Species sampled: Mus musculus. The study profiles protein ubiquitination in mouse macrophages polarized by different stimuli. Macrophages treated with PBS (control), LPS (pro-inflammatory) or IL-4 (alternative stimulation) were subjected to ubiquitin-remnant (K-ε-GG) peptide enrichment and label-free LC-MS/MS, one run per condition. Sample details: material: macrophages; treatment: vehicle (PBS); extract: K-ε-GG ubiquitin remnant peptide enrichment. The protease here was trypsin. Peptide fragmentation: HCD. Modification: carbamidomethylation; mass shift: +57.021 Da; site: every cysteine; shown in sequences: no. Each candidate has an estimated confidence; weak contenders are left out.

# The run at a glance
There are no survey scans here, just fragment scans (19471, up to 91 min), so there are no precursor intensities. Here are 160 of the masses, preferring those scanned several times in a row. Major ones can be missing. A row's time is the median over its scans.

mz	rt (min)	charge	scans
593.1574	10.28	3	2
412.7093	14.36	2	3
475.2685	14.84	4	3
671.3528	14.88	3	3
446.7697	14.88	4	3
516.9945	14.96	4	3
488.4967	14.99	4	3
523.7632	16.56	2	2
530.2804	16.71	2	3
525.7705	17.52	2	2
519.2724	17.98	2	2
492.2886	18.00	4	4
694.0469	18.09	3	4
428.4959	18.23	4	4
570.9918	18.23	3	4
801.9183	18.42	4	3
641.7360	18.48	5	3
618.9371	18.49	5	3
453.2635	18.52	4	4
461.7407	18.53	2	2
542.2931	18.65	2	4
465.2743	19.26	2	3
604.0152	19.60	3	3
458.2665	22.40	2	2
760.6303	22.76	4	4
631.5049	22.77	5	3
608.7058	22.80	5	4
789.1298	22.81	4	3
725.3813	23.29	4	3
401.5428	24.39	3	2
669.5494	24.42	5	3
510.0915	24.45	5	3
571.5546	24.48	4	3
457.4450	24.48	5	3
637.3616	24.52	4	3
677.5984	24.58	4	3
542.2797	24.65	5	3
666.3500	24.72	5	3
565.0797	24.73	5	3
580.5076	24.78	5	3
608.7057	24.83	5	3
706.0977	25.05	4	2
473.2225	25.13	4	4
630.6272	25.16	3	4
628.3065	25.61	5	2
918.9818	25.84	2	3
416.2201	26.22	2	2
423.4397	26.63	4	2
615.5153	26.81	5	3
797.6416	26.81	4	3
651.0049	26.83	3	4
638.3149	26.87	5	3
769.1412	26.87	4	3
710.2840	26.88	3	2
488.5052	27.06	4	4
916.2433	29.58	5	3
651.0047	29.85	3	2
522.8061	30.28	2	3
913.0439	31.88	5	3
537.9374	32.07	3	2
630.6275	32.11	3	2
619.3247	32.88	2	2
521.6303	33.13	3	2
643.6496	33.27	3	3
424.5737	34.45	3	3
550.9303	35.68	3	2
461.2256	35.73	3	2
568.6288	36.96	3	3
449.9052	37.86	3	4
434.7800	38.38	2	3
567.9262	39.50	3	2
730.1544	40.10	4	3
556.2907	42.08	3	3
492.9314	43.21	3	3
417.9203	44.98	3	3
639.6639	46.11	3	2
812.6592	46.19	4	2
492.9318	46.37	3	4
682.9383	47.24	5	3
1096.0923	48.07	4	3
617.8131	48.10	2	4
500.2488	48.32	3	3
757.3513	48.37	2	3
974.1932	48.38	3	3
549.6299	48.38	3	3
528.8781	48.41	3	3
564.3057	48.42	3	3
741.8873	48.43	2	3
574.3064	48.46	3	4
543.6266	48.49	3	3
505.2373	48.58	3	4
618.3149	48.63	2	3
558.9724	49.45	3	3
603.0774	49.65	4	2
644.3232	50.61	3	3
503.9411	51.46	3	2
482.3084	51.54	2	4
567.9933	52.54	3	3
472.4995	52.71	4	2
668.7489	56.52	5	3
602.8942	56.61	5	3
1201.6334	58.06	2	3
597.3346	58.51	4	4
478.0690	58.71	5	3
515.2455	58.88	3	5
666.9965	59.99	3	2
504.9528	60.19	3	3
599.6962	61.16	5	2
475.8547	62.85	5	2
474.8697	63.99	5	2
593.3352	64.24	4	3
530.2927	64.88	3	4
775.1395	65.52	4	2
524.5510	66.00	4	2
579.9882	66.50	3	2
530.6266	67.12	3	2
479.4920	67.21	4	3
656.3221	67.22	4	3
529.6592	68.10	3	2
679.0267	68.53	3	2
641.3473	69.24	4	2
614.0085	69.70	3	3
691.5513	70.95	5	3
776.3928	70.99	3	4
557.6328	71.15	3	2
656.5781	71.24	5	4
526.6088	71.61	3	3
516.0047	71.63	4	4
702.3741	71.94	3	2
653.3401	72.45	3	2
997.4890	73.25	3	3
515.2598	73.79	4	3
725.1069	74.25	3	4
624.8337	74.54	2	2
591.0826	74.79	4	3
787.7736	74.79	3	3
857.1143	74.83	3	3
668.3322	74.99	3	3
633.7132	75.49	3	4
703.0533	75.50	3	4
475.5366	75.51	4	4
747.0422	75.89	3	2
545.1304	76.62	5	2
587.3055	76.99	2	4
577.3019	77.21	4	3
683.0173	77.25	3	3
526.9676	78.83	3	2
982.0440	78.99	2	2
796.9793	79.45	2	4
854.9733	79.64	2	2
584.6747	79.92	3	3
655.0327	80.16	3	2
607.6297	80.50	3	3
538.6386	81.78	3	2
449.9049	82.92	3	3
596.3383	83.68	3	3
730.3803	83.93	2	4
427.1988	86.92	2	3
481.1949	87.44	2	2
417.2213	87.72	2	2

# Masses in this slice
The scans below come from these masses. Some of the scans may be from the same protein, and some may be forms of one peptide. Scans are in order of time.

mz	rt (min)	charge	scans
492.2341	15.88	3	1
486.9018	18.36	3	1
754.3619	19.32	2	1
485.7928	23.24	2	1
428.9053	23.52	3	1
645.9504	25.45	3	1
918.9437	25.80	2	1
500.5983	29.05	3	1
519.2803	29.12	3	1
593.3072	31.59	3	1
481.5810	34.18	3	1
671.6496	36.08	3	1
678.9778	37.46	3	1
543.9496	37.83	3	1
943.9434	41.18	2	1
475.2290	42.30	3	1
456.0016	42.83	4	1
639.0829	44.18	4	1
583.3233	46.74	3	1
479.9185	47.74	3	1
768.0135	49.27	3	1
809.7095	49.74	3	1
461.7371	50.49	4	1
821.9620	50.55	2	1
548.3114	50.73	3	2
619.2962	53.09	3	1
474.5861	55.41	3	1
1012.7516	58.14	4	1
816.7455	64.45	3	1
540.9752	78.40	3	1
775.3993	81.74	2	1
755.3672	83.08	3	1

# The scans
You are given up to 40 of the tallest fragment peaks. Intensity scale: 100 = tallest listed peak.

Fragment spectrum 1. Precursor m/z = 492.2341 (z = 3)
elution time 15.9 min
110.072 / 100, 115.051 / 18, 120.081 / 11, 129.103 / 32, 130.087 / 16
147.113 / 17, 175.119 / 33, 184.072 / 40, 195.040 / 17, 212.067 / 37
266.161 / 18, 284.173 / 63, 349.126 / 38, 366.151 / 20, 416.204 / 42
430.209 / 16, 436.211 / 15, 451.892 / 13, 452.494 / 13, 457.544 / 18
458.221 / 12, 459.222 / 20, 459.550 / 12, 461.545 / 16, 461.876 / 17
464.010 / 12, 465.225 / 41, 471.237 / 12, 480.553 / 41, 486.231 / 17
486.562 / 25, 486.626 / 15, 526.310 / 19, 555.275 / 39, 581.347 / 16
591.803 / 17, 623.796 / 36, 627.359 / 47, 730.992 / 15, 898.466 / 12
Call: NNHFSTM(ox)TK(gg)HK - 99%
Peak labels: [(110.07, "H immonium"), (120.08, "F immonium"), (129.10, "y1-H2O"), (130.09, "y1-NH3"), (147.11, "y1"), (212.07, "b2-NH3"), (266.16, "y2-H2O"), (284.17, "y2"), (349.13, "b3-NH3"), (366.15, "b3"), (416.20, "y9 3+"), (486.23, "p-H2O 3+"), (486.56, "p-NH3 3+"), (526.31, "y3"), (555.28, "y8 2+"), (627.36, "y4")]

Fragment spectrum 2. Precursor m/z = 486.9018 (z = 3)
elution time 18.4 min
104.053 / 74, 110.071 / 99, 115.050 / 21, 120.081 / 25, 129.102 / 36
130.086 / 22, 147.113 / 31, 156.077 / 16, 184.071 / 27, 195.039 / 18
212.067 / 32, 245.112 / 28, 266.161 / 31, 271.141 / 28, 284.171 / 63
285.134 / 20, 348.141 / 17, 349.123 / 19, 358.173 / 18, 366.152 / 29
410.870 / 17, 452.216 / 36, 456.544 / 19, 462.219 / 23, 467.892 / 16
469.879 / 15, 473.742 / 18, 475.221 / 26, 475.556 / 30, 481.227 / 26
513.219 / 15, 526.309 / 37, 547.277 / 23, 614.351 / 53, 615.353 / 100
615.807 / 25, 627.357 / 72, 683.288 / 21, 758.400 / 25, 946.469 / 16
Compared with scan 1, this peptide measures about 16.00 Da lighter. The peaks in common include scan 1's b3, y1, y2, y3 and y4. Moved by the same mass, divided by the ion's charge: that scan's y8 2+ to 547.28, y9 3+ to 410.87.
Call: NNHFSTMTK(gg)HK - 99%
Peak labels: [(104.05, "M immonium"), (110.07, "H immonium"), (120.08, "F immonium"), (129.10, "y1-H2O"), (130.09, "y1-NH3"), (147.11, "y1"), (212.07, "b2-NH3"), (266.16, "y2-H2O"), (284.17, "y2"), (285.13, "internal-HF"), (348.14, "b3-H2O"), (349.12, "b3-NH3"), (366.15, "b3"), (410.87, "y9 3+"), (473.74, "y7 2+"), (481.23, "p-NH3 3+"), (513.22, "b4"), (526.31, "y3"), (547.28, "y8 2+"), (615.81, "y9 2+"), (627.36, "y4"), (683.29, "b6-H2O"), (758.40, "y5"), (946.47, "y7")]

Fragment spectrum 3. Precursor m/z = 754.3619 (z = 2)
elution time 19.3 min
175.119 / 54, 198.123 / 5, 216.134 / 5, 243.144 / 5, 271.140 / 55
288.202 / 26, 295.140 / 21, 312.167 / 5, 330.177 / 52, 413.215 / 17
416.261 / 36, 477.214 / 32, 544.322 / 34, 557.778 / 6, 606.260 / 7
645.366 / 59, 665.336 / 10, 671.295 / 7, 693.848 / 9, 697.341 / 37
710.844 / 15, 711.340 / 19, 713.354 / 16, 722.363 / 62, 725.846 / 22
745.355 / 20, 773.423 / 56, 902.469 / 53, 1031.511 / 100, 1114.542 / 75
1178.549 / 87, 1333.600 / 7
Call: SK(gg)M(ox)EEQTQQIR - 99%
Peak labels: [(175.12, "y1"), (288.20, "y2"), (312.17, "b2-H2O"), (330.18, "b2"), (413.22, "b3-CH4SO"), (416.26, "y3"), (477.21, "b3"), (544.32, "y4"), (606.26, "b4"), (645.37, "y5"), (671.30, "b5-CH4SO"), (710.84, "y10 2+"), (711.34, "y10 2+ iso1"), (722.36, "p-CH4SO 2+"), (745.36, "p-H2O 2+"), (773.42, "y6"), (902.47, "y7"), (1031.51, "y8"), (1114.54, "y9-CH4SO"), (1178.55, "y9"), (1333.60, "b10")]

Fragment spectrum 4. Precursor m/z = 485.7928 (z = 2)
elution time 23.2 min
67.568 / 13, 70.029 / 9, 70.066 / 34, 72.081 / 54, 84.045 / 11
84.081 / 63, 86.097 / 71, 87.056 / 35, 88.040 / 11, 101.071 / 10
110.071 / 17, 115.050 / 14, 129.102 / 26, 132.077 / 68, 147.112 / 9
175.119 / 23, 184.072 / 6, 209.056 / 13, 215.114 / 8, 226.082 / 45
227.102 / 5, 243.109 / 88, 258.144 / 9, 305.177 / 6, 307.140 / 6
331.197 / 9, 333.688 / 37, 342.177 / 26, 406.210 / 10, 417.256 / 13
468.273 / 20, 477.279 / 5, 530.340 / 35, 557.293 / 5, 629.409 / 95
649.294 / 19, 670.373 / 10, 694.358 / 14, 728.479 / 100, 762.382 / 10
Call: NQVVLK(gg)R - 99%
Peak labels: [(72.08, "V immonium"), (84.05, "Q-NH3 immonium"), (86.10, "L/I immonium"), (87.06, "a1"), (101.07, "Q immonium"), (175.12, "y1"), (215.11, "a2"), (226.08, "b2-NH3"), (243.11, "b2"), (342.18, "b3"), (417.26, "y2"), (477.28, "p-NH3 2+"), (530.34, "y3"), (629.41, "y4"), (728.48, "y5")]

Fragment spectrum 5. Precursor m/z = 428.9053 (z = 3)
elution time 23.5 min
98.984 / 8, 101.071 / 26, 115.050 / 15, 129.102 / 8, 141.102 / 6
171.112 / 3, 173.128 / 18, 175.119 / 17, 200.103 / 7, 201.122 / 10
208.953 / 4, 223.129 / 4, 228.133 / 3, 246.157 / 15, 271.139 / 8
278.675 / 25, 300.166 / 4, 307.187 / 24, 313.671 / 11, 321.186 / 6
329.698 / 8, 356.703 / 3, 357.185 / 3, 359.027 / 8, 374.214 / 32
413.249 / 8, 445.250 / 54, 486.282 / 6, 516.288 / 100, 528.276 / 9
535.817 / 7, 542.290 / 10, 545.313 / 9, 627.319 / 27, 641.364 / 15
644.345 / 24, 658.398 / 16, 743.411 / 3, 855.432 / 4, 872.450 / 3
Call: LGK(gg)EVQAAQAR - 99%
Peak labels: [(101.07, "Q immonium"), (171.11, "b2"), (175.12, "y1"), (200.10, "internal-QA"), (223.13, "y4 2+"), (228.13, "internal-VQ"), (246.16, "y2"), (271.14, "internal-QAA"), (300.17, "internal-GK(gg)"), (321.19, "b5 2+"), (357.19, "y3-NH3"), (374.21, "y3"), (413.25, "b3"), (445.25, "y4"), (516.29, "y5"), (528.28, "internal-GK(gg)EV"), (542.29, "b4"), (627.32, "y6-NH3"), (641.36, "b5"), (644.35, "y6"), (743.41, "y7"), (855.43, "y8-NH3"), (872.45, "y8")]

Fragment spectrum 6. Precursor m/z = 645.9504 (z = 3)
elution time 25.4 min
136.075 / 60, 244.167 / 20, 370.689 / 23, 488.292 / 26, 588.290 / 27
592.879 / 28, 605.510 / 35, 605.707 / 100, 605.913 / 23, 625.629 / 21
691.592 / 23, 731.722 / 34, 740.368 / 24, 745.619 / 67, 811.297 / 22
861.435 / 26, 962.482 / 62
Call: QHCCPAGYTCNVK(gg)AR - 90%
Peak labels: [(136.08, "Y immonium"), (488.29, "y3"), (811.30, "b7"), (861.44, "y6"), (962.48, "y7")]

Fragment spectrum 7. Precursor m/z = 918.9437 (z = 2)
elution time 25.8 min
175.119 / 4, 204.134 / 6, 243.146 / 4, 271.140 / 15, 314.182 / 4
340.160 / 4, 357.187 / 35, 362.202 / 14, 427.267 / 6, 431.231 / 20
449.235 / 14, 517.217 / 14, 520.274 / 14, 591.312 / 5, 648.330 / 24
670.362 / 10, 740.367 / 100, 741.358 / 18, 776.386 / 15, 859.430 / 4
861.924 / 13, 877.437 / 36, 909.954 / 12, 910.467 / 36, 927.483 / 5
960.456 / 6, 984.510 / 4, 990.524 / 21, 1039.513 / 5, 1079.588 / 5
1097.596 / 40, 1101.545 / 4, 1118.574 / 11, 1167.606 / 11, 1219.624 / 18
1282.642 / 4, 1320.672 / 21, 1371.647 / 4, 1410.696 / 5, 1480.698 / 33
Call: NK(gg)CTTQLTQGAASGTGK - 99%
Peak labels: [(204.13, "y2"), (340.16, "b2-NH3"), (357.19, "b2"), (362.20, "y4"), (449.24, "y5"), (517.22, "b3"), (520.27, "y6"), (591.31, "y7"), (648.33, "y8"), (776.39, "y9"), (859.43, "y10-H2O"), (861.92, "y16 2+"), (877.44, "y10"), (960.46, "b7"), (990.52, "y11"), (1101.55, "y12-NH3"), (1118.57, "y12"), (1219.62, "y13"), (1320.67, "y14"), (1480.70, "y15")]

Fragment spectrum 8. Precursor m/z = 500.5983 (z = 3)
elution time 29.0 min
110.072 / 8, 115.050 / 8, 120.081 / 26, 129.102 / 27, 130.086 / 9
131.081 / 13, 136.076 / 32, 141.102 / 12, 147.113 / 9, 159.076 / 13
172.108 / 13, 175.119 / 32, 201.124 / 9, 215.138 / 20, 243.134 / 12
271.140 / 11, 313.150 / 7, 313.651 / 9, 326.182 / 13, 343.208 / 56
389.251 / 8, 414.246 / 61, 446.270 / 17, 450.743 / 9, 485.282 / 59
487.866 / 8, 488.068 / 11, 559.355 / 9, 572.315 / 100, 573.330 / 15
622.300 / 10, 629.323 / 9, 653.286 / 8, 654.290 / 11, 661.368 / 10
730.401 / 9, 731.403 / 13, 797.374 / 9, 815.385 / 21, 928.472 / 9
Call: LEK(gg)SEGGLSAAPAR - 99%
Peak labels: [(115.05, "internal-GG"), (131.08, "internal-SA-CO"), (159.08, "internal-SA"), (172.11, "y3 2+"), (175.12, "y1"), (201.12, "internal-LS"), (215.14, "a2"), (243.13, "b2"), (326.18, "y3-NH3"), (343.21, "y3"), (414.25, "y4"), (485.28, "y5"), (797.37, "b7-H2O"), (815.39, "b7"), (928.47, "b8")]

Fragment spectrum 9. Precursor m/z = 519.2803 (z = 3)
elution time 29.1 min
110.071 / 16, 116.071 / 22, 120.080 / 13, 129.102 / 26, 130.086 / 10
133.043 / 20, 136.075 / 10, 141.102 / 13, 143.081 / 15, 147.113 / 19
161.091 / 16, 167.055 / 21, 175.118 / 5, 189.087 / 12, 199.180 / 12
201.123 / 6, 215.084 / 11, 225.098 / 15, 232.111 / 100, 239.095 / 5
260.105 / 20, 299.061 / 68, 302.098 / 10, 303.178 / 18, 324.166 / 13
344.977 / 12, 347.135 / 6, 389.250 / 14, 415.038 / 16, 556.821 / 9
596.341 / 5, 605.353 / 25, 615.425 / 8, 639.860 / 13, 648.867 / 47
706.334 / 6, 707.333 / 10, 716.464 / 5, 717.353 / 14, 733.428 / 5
Call: CVSPTGTHTLLK(gg)K - 99%
Peak labels: [(110.07, "H immonium"), (129.10, "y1-H2O"), (130.09, "y1-NH3"), (133.04, "a1"), (147.11, "y1"), (232.11, "a2"), (260.11, "b2"), (347.14, "b3"), (389.25, "y2"), (556.82, "y9 2+"), (596.34, "y10-H2O 2+"), (605.35, "y10 2+"), (615.43, "y4"), (639.86, "y11-H2O 2+"), (648.87, "y11 2+"), (716.46, "y5")]

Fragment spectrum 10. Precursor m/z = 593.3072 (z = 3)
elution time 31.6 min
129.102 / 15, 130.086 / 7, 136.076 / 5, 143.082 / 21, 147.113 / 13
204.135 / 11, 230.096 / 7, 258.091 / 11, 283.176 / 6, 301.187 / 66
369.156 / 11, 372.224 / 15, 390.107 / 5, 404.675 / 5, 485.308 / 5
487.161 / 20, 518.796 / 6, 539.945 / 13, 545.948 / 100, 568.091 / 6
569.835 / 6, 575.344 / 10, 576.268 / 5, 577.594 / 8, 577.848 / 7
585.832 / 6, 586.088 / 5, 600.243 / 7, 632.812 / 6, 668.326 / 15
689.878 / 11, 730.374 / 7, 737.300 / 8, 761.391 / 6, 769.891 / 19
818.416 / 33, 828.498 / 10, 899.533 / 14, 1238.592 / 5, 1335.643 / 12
Call: AAPCNDLHATK(gg)LAPGK - 99%
Peak labels: [(129.10, "y1-H2O"), (130.09, "y1-NH3"), (143.08, "b2"), (147.11, "y1"), (204.14, "y2"), (230.10, "internal-PC-CO"), (258.09, "internal-PC"), (283.18, "y3-H2O"), (301.19, "y3"), (372.22, "y4"), (390.11, "internal-CND"), (485.31, "y5"), (487.16, "internal-PCND"), (518.80, "y9 2+"), (545.95, "y14 3+"), (575.34, "y10 2+"), (600.24, "internal-PCNDL"), (689.88, "y12 2+"), (737.30, "internal-PCNDLH"), (769.89, "y13 2+"), (818.42, "y14 2+"), (828.50, "y7"), (899.53, "y8")]

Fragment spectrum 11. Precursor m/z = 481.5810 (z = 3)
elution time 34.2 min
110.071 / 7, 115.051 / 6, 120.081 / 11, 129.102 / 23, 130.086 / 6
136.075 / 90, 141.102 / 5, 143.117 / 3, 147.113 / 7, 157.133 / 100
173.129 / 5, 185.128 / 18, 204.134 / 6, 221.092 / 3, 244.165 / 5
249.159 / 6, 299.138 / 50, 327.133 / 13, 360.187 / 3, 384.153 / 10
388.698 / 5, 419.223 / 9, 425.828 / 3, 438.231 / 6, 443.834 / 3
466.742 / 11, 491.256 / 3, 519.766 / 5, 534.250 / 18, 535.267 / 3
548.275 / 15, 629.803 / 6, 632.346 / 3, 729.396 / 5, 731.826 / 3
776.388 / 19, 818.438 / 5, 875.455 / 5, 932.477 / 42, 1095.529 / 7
Call: AIYYGVK(gg)DNTGK - 99%
Peak labels: [(129.10, "y1-H2O"), (130.09, "y1-NH3"), (136.08, "Y immonium"), (147.11, "y1"), (157.13, "a2"), (185.13, "b2"), (204.13, "y2"), (221.09, "internal-YG"), (299.14, "internal-YY-CO"), (327.13, "internal-YY"), (384.15, "internal-YYG"), (388.70, "y6 2+"), (419.22, "y4"), (438.23, "y7 2+"), (466.74, "y8 2+"), (534.25, "y5"), (548.28, "y9 2+"), (629.80, "y10 2+"), (776.39, "y6"), (875.46, "y7"), (932.48, "y8")]

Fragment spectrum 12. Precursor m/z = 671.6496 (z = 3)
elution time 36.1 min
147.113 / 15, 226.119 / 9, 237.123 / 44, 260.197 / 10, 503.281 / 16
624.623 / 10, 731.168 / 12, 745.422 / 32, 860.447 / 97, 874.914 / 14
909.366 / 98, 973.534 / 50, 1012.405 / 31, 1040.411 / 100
Call: TYDRDNSGMIDK(gg)NELK - 99%
Peak labels: [(147.11, "y1"), (237.12, "a2"), (260.20, "y2"), (503.28, "y4"), (745.42, "y5"), (860.45, "y6"), (874.91, "y14 2+"), (909.37, "b8"), (973.53, "y7"), (1040.41, "b9")]

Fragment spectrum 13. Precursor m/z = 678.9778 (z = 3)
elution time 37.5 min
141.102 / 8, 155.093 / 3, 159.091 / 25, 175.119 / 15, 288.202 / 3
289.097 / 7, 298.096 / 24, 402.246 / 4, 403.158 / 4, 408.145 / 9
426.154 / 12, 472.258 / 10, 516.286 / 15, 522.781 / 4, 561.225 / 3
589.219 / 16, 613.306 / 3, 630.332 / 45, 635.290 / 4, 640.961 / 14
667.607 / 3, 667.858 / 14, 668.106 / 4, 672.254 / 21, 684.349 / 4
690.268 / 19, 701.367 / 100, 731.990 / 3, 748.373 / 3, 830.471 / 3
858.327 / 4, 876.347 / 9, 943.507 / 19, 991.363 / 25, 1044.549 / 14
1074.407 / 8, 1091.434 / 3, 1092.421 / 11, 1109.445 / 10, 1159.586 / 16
Call: HCQYTWDTK(gg)ANNNLR - 99%
Peak labels: [(159.09, "W immonium"), (175.12, "y1"), (288.20, "y2"), (289.10, "internal-CQ"), (298.10, "b2"), (402.25, "y3"), (403.16, "internal-TWD"), (408.15, "b3-H2O"), (426.15, "b3"), (472.26, "y7 2+"), (516.29, "y4"), (522.78, "y8 2+"), (561.23, "a4"), (589.22, "b4"), (613.31, "y5-NH3"), (630.33, "y5"), (672.25, "b5-H2O"), (684.35, "y6-NH3"), (690.27, "b5"), (701.37, "y6"), (858.33, "b6-H2O"), (876.35, "b6"), (943.51, "y7"), (991.36, "b7"), (1044.55, "y8"), (1074.41, "b8-H2O"), (1092.42, "b8"), (1159.59, "y9")]

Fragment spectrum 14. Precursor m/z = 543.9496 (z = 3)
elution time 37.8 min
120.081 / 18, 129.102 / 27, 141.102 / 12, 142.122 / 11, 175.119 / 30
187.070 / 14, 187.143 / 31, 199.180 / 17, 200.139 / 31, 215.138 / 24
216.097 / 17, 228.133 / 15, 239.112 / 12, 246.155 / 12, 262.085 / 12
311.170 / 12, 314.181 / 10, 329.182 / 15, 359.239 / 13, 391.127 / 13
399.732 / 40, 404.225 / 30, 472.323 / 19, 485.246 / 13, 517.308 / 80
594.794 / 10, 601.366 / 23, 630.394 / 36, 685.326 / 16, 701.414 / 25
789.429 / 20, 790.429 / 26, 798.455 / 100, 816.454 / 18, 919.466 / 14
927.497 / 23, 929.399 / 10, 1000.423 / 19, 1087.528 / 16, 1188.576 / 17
Call: LTNITCEPGNK(gg)LR - 99%
Peak labels: [(175.12, "y1"), (187.14, "a2"), (200.14, "internal-NI-CO"), (215.14, "b2"), (216.10, "internal-TN"), (228.13, "internal-NI"), (262.09, "internal-TC"), (311.17, "b3-H2O"), (314.18, "y4-NH3 2+"), (329.18, "b3"), (391.13, "internal-TCE"), (399.73, "y6 2+"), (594.79, "y9 2+"), (685.33, "b6-H2O"), (798.46, "y6"), (927.50, "y7"), (1087.53, "y8"), (1188.58, "y9")]

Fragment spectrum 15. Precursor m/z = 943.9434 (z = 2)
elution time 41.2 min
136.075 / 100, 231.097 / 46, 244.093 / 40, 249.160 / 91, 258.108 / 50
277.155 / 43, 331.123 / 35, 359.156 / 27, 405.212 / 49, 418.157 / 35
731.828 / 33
Call: YLQETYSK(gg)QVSSQDP - 65%
Peak labels: [(136.08, "Y immonium"), (231.10, "y2"), (244.09, "internal-QD"), (249.16, "a2"), (258.11, "internal-QE"), (277.16, "b2"), (331.12, "internal-SQD"), (359.16, "y3"), (405.21, "b3"), (418.16, "internal-SSQD")]

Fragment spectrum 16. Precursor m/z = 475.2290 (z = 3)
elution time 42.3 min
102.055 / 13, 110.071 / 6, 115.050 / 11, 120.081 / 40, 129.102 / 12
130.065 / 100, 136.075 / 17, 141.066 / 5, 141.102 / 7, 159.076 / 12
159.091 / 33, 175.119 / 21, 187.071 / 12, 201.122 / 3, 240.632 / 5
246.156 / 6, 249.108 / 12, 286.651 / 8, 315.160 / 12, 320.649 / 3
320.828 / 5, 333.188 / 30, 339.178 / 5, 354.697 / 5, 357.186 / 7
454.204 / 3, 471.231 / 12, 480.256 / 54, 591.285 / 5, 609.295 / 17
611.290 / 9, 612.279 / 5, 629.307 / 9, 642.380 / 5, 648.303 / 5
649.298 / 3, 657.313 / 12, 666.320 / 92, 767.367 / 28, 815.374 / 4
Call: K(gg)NNWTGEFSAR - 99%
Peak labels: [(102.06, "E immonium"), (120.08, "F immonium"), (141.07, "internal-TG-H2O"), (159.08, "internal-TG"), (159.09, "W immonium"), (175.12, "y1"), (187.07, "internal-GE"), (240.63, "y4 2+"), (246.16, "y2"), (333.19, "y3"), (339.18, "b2-H2O"), (357.19, "b2"), (454.20, "b3-NH3"), (471.23, "b3"), (480.26, "y4"), (591.29, "y5-H2O"), (609.30, "y5"), (648.30, "y6-H2O"), (649.30, "y6-NH3"), (657.31, "b4"), (666.32, "y6"), (767.37, "y7"), (815.37, "b6")]

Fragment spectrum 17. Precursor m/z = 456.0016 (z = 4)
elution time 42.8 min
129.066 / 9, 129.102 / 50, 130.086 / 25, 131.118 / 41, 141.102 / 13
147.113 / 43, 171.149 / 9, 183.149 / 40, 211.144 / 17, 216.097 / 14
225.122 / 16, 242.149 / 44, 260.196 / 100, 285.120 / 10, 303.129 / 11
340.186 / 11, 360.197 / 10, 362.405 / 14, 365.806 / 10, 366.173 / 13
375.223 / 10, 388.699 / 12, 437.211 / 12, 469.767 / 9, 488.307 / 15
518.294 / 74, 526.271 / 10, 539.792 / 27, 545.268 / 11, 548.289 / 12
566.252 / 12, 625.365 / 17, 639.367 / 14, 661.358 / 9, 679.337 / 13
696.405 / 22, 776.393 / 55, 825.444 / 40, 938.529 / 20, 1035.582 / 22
Call: LQSSQK(gg)PLEAHLDLK - 99%
Peak labels: [(129.10, "y1-H2O"), (130.09, "y1-NH3"), (147.11, "y1"), (183.15, "internal-PL-CO"), (211.14, "internal-PL"), (216.10, "internal-QS"), (225.12, "b2-NH3"), (242.15, "b2"), (260.20, "y2"), (285.12, "internal-QSS-H2O"), (303.13, "internal-QSS"), (340.19, "internal-PLE"), (375.22, "y3"), (437.21, "internal-AHLD"), (469.77, "y8 2+"), (488.31, "y4"), (518.29, "y9 2+"), (545.27, "internal-SSQK(gg)"), (625.37, "y5"), (639.37, "y10 2+"), (696.41, "y6"), (825.44, "y7"), (938.53, "y8"), (1035.58, "y9")]

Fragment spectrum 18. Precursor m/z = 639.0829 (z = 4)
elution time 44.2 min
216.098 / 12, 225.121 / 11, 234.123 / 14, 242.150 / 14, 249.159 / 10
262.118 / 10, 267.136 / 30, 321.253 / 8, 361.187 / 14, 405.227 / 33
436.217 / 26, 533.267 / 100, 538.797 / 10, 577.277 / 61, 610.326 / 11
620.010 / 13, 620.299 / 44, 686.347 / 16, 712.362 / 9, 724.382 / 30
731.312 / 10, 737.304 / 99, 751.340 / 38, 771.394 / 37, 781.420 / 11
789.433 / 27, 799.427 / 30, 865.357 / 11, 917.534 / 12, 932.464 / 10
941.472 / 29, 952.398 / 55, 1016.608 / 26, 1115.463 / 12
Call: LQSSQKPLEAHLDLK(gg)MSPSSSR - 90%
Peak labels: [(216.10, "internal-QS"), (225.12, "b2-NH3"), (242.15, "b2"), (267.14, "y5 2+"), (436.22, "y4"), (533.27, "y5"), (610.33, "b11 2+"), (620.30, "y6"), (724.38, "b13 2+"), (751.34, "y7"), (771.39, "y20 3+"), (932.46, "y16-H2O 2+"), (941.47, "y16 2+")]

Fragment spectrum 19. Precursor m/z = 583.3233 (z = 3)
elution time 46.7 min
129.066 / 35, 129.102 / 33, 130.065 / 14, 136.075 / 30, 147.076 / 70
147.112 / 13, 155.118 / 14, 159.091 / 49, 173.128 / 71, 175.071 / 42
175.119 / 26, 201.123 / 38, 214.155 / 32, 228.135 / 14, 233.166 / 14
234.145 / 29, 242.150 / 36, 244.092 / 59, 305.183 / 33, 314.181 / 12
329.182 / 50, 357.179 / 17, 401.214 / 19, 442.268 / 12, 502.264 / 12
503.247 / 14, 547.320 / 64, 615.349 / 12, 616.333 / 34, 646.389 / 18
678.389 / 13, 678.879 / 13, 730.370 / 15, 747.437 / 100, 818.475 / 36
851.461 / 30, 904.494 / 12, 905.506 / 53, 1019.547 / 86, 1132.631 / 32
Call: SSSIQILNSATVK(gg)ASK - 99%
Peak labels: [(129.10, "y1-H2O"), (147.08, "a2"), (147.11, "y1"), (173.13, "internal-SI-CO"), (175.07, "b2"), (201.12, "internal-SI"), (214.16, "internal-IQ-CO"), (228.14, "internal-LN"), (234.15, "y2"), (242.15, "internal-IQ"), (244.09, "b3-H2O"), (305.18, "y3"), (314.18, "internal-K(gg)A"), (329.18, "internal-SIQ"), (357.18, "b4-H2O"), (401.21, "internal-K(gg)AS"), (442.27, "internal-SIQI"), (503.25, "b5"), (547.32, "y4"), (616.33, "b6"), (646.39, "y5"), (678.39, "y12-H2O 2+"), (678.88, "y12-NH3 2+"), (747.44, "y6"), (818.48, "y7"), (905.51, "y8"), (1019.55, "y9"), (1132.63, "y10")]

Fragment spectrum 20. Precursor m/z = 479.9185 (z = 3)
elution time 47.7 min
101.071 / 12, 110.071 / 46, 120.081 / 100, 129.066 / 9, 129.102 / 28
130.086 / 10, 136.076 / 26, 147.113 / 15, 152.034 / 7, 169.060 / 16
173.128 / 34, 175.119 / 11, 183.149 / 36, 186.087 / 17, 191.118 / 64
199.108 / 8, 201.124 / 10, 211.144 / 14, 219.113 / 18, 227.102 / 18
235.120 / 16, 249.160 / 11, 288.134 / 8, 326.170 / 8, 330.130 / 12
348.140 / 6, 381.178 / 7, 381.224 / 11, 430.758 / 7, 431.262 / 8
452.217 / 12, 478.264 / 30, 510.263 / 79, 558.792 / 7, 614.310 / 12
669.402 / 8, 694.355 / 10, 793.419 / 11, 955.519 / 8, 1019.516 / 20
Call: AFSLPEVK(gg)ASM(ox)K - 99%
Peak labels: [(120.08, "F immonium"), (129.10, "y1-H2O"), (130.09, "y1-NH3"), (147.11, "y1"), (173.13, "internal-SL-CO"), (183.15, "internal-LP-CO"), (191.12, "a2"), (199.11, "internal-PE-CO"), (201.12, "internal-SL"), (211.14, "internal-LP"), (219.11, "b2"), (227.10, "internal-PE"), (288.13, "b3-H2O"), (326.17, "internal-PEV"), (381.18, "y3"), (452.22, "y4"), (478.26, "y8-CH4SO 2+"), (510.26, "y8 2+"), (694.36, "y5"), (793.42, "y6"), (955.52, "y8-CH4SO"), (1019.52, "y8")]

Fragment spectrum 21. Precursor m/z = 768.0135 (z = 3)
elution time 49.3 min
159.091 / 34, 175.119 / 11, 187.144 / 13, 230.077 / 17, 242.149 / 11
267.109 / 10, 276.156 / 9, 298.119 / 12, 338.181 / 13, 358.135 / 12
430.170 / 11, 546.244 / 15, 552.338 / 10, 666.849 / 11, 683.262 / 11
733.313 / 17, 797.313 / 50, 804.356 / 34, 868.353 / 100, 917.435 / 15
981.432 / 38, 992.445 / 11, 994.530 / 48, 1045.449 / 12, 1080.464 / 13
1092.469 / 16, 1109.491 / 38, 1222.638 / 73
Call: DNQEK(gg)YSTIQIANMM(ox)EEK - 55%; or DNQEK(gg)YSTIQIANM(ox)MEEK - 40%
Peak labels under the best match: [(230.08, "b2"), (242.15, "internal-IQ"), (276.16, "y2"), (358.14, "b3"), (546.24, "y9-H2O 2+"), (683.26, "y5"), (733.31, "y6-CH4SO"), (797.31, "y6"), (804.36, "y7-CH4SO"), (868.35, "y7"), (917.44, "y8-CH4SO"), (981.43, "y8"), (1080.46, "b8"), (1092.47, "y9-NH3"), (1109.49, "y9")]

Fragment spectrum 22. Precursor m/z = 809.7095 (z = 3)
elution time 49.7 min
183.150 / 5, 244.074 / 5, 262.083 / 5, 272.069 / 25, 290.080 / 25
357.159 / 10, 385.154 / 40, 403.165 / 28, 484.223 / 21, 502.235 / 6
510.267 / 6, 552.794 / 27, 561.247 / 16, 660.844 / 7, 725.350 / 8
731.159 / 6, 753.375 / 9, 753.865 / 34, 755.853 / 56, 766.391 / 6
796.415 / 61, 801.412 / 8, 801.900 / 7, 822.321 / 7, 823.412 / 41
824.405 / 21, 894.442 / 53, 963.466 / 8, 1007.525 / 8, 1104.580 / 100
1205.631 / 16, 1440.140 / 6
Call: ECLVCTGCK(gg)TPLAGQQFTSR - 99%
Peak labels: [(262.08, "a2"), (272.07, "b2-H2O"), (290.08, "b2"), (385.15, "b3-H2O"), (403.17, "b3"), (484.22, "b4-H2O"), (502.24, "b4"), (510.27, "y4"), (552.79, "y10 2+"), (561.25, "internal-TGCK(gg)"), (766.39, "y6"), (823.41, "y7"), (824.41, "y14-NH3 2+"), (894.44, "y8"), (963.47, "y16 2+"), (1007.53, "y9"), (1104.58, "y10"), (1205.63, "y11")]

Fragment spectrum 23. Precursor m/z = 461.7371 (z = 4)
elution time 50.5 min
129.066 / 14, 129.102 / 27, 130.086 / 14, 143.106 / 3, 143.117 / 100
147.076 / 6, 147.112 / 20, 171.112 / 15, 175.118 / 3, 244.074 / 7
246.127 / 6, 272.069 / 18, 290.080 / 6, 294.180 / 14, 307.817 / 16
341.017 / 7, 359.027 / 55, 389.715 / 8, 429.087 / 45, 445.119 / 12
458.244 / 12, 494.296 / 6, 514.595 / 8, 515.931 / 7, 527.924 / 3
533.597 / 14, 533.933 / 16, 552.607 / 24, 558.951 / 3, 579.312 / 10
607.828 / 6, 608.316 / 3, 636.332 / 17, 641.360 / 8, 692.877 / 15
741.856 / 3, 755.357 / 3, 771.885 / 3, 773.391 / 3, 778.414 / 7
Call: GLECINK(gg)HHFSLFK - 99%
Peak labels: [(129.10, "y1-H2O"), (130.09, "y1-NH3"), (143.12, "a2"), (147.11, "y1"), (171.11, "b2"), (272.07, "internal-EC-H2O"), (290.08, "internal-EC"), (294.18, "y2"), (389.72, "y6 2+"), (458.24, "y7 2+"), (494.30, "y4"), (579.31, "y8 2+"), (636.33, "y9 2+"), (641.36, "y5"), (692.88, "y10 2+")]

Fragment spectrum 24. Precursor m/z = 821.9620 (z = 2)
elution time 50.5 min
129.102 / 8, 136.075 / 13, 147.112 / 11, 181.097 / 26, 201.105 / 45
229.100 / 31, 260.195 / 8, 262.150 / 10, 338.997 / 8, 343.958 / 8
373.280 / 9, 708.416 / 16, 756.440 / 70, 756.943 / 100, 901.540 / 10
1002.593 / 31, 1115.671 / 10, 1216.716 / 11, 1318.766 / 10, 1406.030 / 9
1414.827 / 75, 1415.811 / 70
Call: MPPTTLTSK(gg)AQLLK - 99%
Peak labels: [(129.10, "y1-H2O"), (147.11, "y1"), (201.11, "a2"), (229.10, "b2"), (260.20, "y2"), (373.28, "y3"), (756.44, "y13 2+"), (756.94, "y13 2+ iso1"), (901.54, "y7"), (1002.59, "y8"), (1115.67, "y9"), (1216.72, "y10"), (1414.83, "y12")]

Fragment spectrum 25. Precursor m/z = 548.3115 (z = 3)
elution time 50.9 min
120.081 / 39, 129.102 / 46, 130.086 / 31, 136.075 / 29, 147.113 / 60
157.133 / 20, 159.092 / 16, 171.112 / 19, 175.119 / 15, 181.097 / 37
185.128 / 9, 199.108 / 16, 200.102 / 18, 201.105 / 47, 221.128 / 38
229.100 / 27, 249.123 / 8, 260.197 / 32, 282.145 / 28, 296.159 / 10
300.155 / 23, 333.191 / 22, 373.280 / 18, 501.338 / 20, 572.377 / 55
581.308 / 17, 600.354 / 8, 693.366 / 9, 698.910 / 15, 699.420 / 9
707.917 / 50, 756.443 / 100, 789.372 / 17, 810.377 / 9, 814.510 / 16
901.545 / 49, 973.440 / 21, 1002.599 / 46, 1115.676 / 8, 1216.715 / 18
The same neutral mass as scan 24, at another charge and at about the same time. Shared peaks include scan 24's y1, y2, y3, y7, y8, y9, y10 and y13 2+.
Call: MPPTTLTSK(gg)AQLLK - 99%
Peak labels: [(129.10, "y1-H2O"), (130.09, "y1-NH3"), (147.11, "y1"), (171.11, "internal-PT-CO"), (181.10, "internal-PT-H2O"), (199.11, "internal-PT"), (200.10, "internal-AQ"), (201.11, "a2"), (229.10, "b2"), (260.20, "y2"), (282.15, "internal-PTT-H2O"), (296.16, "internal-PPT"), (300.16, "internal-PTT"), (373.28, "y3"), (501.34, "y4"), (572.38, "y5"), (600.35, "y10-NH3 2+"), (698.91, "y12-H2O 2+"), (707.92, "y12 2+"), (756.44, "y13 2+"), (814.51, "y6"), (901.55, "y7"), (1002.60, "y8"), (1115.68, "y9"), (1216.72, "y10")]

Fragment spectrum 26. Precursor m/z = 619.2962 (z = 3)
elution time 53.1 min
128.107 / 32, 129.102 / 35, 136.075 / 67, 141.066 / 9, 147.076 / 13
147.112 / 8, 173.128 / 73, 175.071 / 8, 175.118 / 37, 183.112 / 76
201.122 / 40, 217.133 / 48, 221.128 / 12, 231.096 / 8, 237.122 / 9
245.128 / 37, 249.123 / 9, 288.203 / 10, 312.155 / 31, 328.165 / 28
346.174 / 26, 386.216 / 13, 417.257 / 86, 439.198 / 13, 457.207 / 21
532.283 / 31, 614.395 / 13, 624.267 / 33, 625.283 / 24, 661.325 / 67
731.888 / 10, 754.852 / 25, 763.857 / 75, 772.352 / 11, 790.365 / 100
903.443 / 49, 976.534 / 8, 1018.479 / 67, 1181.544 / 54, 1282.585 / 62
Call: VTEPFTYDLEEDK(gg)R - 99%
Peak labels: [(136.08, "Y immonium"), (173.13, "a2"), (175.12, "y1"), (183.11, "b2-H2O"), (201.12, "b2"), (217.13, "internal-PF-CO"), (221.13, "internal-FT-CO"), (231.10, "internal-TE"), (245.13, "internal-PF"), (249.12, "internal-FT"), (312.16, "b3-H2O"), (328.17, "internal-PFT-H2O"), (346.17, "internal-PFT"), (417.26, "y2"), (532.28, "y3"), (624.27, "internal-PFTYD"), (661.33, "y4"), (754.85, "y11-H2O 2+"), (763.86, "y11 2+"), (772.35, "y5-H2O"), (790.37, "y5"), (903.44, "y6"), (1018.48, "y7"), (1181.54, "y8"), (1282.59, "y9")]

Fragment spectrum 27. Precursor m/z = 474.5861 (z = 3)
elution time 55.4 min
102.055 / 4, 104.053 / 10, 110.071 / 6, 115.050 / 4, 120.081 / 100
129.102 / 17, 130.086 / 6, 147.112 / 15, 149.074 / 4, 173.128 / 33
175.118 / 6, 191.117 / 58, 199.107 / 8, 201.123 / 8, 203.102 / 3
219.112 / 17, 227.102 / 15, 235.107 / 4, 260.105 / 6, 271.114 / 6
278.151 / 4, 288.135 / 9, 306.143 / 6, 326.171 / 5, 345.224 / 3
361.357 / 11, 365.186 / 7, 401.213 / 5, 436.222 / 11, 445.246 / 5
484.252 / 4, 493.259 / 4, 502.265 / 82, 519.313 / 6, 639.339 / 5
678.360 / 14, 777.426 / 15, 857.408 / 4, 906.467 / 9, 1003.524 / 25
Against scan 20, this peptide measures about 16.00 Da lighter. Shared peaks include that scan's b2 and y1. Shifted by that mass: scan 20's y3 to 365.19, y4 to 436.22, y5 to 678.36, y6 to 777.43, y8 to 1003.52.
Call: AFSLPEVK(gg)ASMK - 99%
Peak labels: [(102.06, "E immonium"), (104.05, "M immonium"), (120.08, "F immonium"), (129.10, "y1-H2O"), (130.09, "y1-NH3"), (147.11, "y1"), (173.13, "internal-SL-CO"), (191.12, "a2"), (199.11, "internal-PE-CO"), (201.12, "internal-SL"), (219.11, "b2"), (227.10, "internal-PE"), (235.11, "internal-FS"), (278.15, "y2"), (288.14, "b3-H2O"), (306.14, "b3"), (326.17, "internal-PEV"), (365.19, "y3"), (401.21, "b4-H2O"), (436.22, "y4"), (445.25, "internal-FSLP"), (493.26, "y8-H2O 2+"), (502.27, "y8 2+"), (678.36, "y5"), (777.43, "y6"), (906.47, "y7"), (1003.52, "y8")]

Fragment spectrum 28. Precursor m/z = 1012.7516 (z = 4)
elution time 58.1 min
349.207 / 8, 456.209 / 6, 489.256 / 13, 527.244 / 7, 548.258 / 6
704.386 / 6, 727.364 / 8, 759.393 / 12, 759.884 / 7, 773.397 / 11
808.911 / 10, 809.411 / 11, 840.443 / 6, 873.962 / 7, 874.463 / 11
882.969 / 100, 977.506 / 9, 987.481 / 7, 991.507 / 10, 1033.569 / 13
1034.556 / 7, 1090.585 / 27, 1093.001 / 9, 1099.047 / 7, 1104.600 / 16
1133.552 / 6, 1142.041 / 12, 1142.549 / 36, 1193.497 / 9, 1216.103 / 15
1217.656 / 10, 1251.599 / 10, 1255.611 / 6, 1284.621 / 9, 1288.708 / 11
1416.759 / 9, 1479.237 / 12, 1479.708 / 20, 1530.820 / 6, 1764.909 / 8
Call: VPSSIQDLHLPTQ(deam)EAFSSTEDPHNQAIASK(gg)NLQTTK - 55%; or VPSSIQDLHLPTQEAFSSTEDPHNQAIASK(gg)NLQTTK selected as M+1 - 35%
Peak labels under the best match: [(349.21, "y3"), (489.26, "b9 2+"), (548.26, "internal-PHNQA"), (704.39, "y6"), (727.36, "b7"), (809.41, "b15 2+"), (840.44, "b8"), (873.96, "y15-H2O 2+"), (874.46, "y15-NH3 2+"), (882.97, "y15 2+"), (977.51, "b9"), (1033.57, "y8"), (1090.59, "b10"), (1099.05, "y19 2+"), (1104.60, "y9"), (1142.55, "b21 2+"), (1216.10, "y21 2+"), (1251.60, "y22 2+"), (1255.61, "y33 3+"), (1284.62, "y34 3+"), (1288.71, "b12"), (1416.76, "y12"), (1479.71, "y26 2+"), (1530.82, "y13"), (1764.91, "b16")]

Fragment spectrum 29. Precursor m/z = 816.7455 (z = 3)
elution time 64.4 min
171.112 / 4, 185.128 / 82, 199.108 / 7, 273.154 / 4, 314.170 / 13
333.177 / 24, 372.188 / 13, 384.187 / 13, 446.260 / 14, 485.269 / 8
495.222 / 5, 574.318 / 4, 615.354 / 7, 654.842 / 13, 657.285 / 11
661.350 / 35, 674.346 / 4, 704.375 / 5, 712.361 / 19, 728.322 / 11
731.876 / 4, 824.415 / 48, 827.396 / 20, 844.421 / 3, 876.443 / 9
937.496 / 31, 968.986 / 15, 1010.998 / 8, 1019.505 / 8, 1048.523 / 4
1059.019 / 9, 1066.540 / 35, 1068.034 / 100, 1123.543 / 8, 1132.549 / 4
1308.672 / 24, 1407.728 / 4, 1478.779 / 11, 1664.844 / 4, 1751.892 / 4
Call: ALEPTGQSGEAVK(gg)ELYSQLGEK - 99%
Peak labels: [(171.11, "internal-AV"), (185.13, "b2"), (199.11, "internal-PT"), (314.17, "b3"), (333.18, "y3"), (372.19, "internal-K(gg)E"), (384.19, "internal-PTGQ"), (446.26, "y4"), (485.27, "internal-K(gg)EL"), (574.32, "y5"), (654.84, "y10 2+"), (661.35, "y6"), (704.38, "y11 2+"), (712.36, "y19 3+"), (824.42, "y7"), (876.44, "y15 2+"), (937.50, "y8"), (968.99, "y17 2+"), (1011.00, "y18-NH3 2+"), (1019.51, "y18 2+"), (1048.52, "y9-H2O"), (1059.02, "y19-H2O 2+"), (1066.54, "y9"), (1068.03, "y19 2+"), (1132.55, "y20 2+"), (1308.67, "y10"), (1478.78, "y12"), (1664.84, "y14"), (1751.89, "y15")]

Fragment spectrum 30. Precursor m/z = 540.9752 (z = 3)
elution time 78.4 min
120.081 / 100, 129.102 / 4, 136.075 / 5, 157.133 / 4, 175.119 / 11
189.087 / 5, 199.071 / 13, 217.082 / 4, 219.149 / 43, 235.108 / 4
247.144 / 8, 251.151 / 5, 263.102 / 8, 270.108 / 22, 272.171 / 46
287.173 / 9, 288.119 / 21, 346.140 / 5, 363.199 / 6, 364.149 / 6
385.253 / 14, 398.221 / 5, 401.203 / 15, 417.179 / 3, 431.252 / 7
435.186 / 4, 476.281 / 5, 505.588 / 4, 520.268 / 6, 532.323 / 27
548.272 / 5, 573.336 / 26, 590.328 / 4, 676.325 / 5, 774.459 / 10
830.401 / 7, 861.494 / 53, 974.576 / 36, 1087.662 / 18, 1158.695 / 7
Call: VFDTALISK(gg)FIPR - 99%
Peak labels: [(120.08, "F immonium"), (175.12, "y1"), (189.09, "internal-DT-CO"), (199.07, "internal-DT-H2O"), (217.08, "internal-DT"), (219.15, "a2"), (235.11, "internal-FD-CO"), (247.14, "b2"), (263.10, "internal-FD"), (270.11, "internal-DTA-H2O"), (272.17, "y2"), (288.12, "internal-DTA"), (346.14, "internal-FDT-H2O"), (364.15, "internal-FDT"), (385.25, "y3"), (401.20, "internal-DTAL"), (431.25, "y6 2+"), (435.19, "internal-FDTA"), (532.32, "y4"), (590.33, "internal-ISK(gg)F"), (774.46, "y5"), (861.49, "y6"), (974.58, "y7"), (1087.66, "y8"), (1158.70, "y9")]

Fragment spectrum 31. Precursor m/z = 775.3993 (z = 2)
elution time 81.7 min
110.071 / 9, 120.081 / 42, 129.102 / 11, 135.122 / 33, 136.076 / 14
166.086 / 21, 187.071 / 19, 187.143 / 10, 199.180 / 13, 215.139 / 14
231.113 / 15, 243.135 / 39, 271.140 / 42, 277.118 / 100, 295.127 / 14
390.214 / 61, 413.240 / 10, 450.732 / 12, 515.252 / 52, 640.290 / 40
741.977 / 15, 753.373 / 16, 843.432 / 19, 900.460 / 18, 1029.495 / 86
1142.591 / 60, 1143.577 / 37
Call: FK(gg)PDAGLGELIEF - 99%
Peak labels: [(120.08, "F immonium"), (166.09, "y1"), (187.07, "internal-DA"), (215.14, "internal-EL-CO"), (243.14, "internal-EL"), (277.12, "y2-H2O"), (295.13, "y2"), (390.21, "b2"), (413.24, "internal-LGEL"), (450.73, "b8 2+"), (515.25, "b9 2+"), (843.43, "b7"), (900.46, "b8"), (1029.50, "b9"), (1142.59, "b10")]

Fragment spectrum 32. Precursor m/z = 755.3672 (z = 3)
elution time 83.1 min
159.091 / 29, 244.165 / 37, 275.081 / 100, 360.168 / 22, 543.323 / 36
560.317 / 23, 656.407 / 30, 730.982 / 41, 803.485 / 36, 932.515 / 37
Call: CGGLPDNVFDAWEFLGK(gg)PK - 90%
Peak labels: [(159.09, "W immonium"), (244.17, "y2"), (275.08, "b3"), (543.32, "y4"), (560.32, "internal-FLGK(gg)"), (656.41, "y5"), (932.52, "y7")]

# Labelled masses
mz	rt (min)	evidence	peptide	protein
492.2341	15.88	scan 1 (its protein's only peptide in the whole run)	NNHFSTM(ox)TK(gg)HK	Mindy1 (rests on one peptide)
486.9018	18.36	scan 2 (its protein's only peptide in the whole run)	NNHFSTMTK(gg)HK	Mindy1 (rests on one peptide)
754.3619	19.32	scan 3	SK(gg)M(ox)EEQTQQIR	Apoe
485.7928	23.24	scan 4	NQVVLK(gg)R	Rpl18
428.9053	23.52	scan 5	LGK(gg)EVQAAQAR	Apoe
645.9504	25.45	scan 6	QHCCPAGYTCNVK(gg)AR	Grn
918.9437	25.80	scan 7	NK(gg)CTTQLTQGAASGTGK	Ifi207
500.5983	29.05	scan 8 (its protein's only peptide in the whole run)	LEK(gg)SEGGLSAAPAR	Ap3s2 (rests on one peptide)
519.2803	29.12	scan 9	CVSPTGTHTLLK(gg)K	Grn
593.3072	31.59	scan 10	AAPCNDLHATK(gg)LAPGK	Pim1
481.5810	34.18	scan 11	AIYYGVK(gg)DNTGK	Ifi207
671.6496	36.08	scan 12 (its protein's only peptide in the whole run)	TYDRDNSGMIDK(gg)NELK	Pdcd6 (rests on one peptide)
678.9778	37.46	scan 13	HCQYTWDTK(gg)ANNNLR	Tdp2
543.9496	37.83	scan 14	LTNITCEPGNK(gg)LR	Ifi207
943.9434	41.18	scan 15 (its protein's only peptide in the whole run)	YLQETYSK(gg)QVSSQDP (uncertain)	Ube2c, if the peptide is right (rests on one peptide)
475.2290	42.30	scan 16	K(gg)NNWTGEFSAR	Babam2
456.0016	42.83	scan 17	LQSSQK(gg)PLEAHLDLK	Ifi207
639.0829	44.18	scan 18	LQSSQKPLEAHLDLK(gg)MSPSSSR	Ifi207
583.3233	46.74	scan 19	SSSIQILNSATVK(gg)ASK	Ifi207
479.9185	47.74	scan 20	AFSLPEVK(gg)ASM(ox)K	Ifi207
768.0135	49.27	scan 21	DNQEK(gg)YSTIQIANMM(ox)EEK (site uncertain)	Ifi207
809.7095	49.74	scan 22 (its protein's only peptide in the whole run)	ECLVCTGCK(gg)TPLAGQQFTSR	Fhl3 (rests on one peptide)
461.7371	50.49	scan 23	GLECINK(gg)HHFSLFK	Ifi207
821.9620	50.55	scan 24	MPPTTLTSK(gg)AQLLK	Ifi207
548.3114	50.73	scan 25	MPPTTLTSK(gg)AQLLK	Ifi207
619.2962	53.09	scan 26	VTEPFTYDLEEDK(gg)R	Ifi207
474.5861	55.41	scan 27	AFSLPEVK(gg)ASMK	Ifi207
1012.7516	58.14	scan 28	VPSSIQDLHLPTQ(deam)EAFSSTEDPHNQAIASK(gg)NLQTTK (uncertain)	Ifi207
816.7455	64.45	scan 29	ALEPTGQSGEAVK(gg)ELYSQLGEK	Nelfb
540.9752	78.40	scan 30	VFDTALISK(gg)FIPR	Ifi207
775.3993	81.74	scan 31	FK(gg)PDAGLGELIEF	Ifi207
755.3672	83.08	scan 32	CGGLPDNVFDAWEFLGK(gg)PK	Tdp2

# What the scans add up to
- Scans 3 and 5: 2 peptides of Apolipoprotein E (Apoe, P08226). These scans cover residues 103-113 and 251-261 of its 311 residues.
- Scans 6 and 9: 2 peptides of Progranulin (Grn, P28798). These scans cover residues 177-189 and 477-491 of its 589 residues.
- Scans 7, 11, 14, 17, 18, 19, 20, 21, 23, 24, 25, 26, 27, 28, 30 and 31: 14 peptides of Interferon activated gene 207 (Ifi207, E9Q3L4). These scans cover residues 13-26, 38-68, 270-291, 359-408, 443-458, 529-557, 799-812, 829-841, 916-927 and 936-948 of its 978 residues.
- Scans 13 and 32: 2 peptides of Tyrosyl-DNA phosphodiesterase 2 (Tdp2, Q9JJX7). These scans cover residues 283-316 of its 370 residues.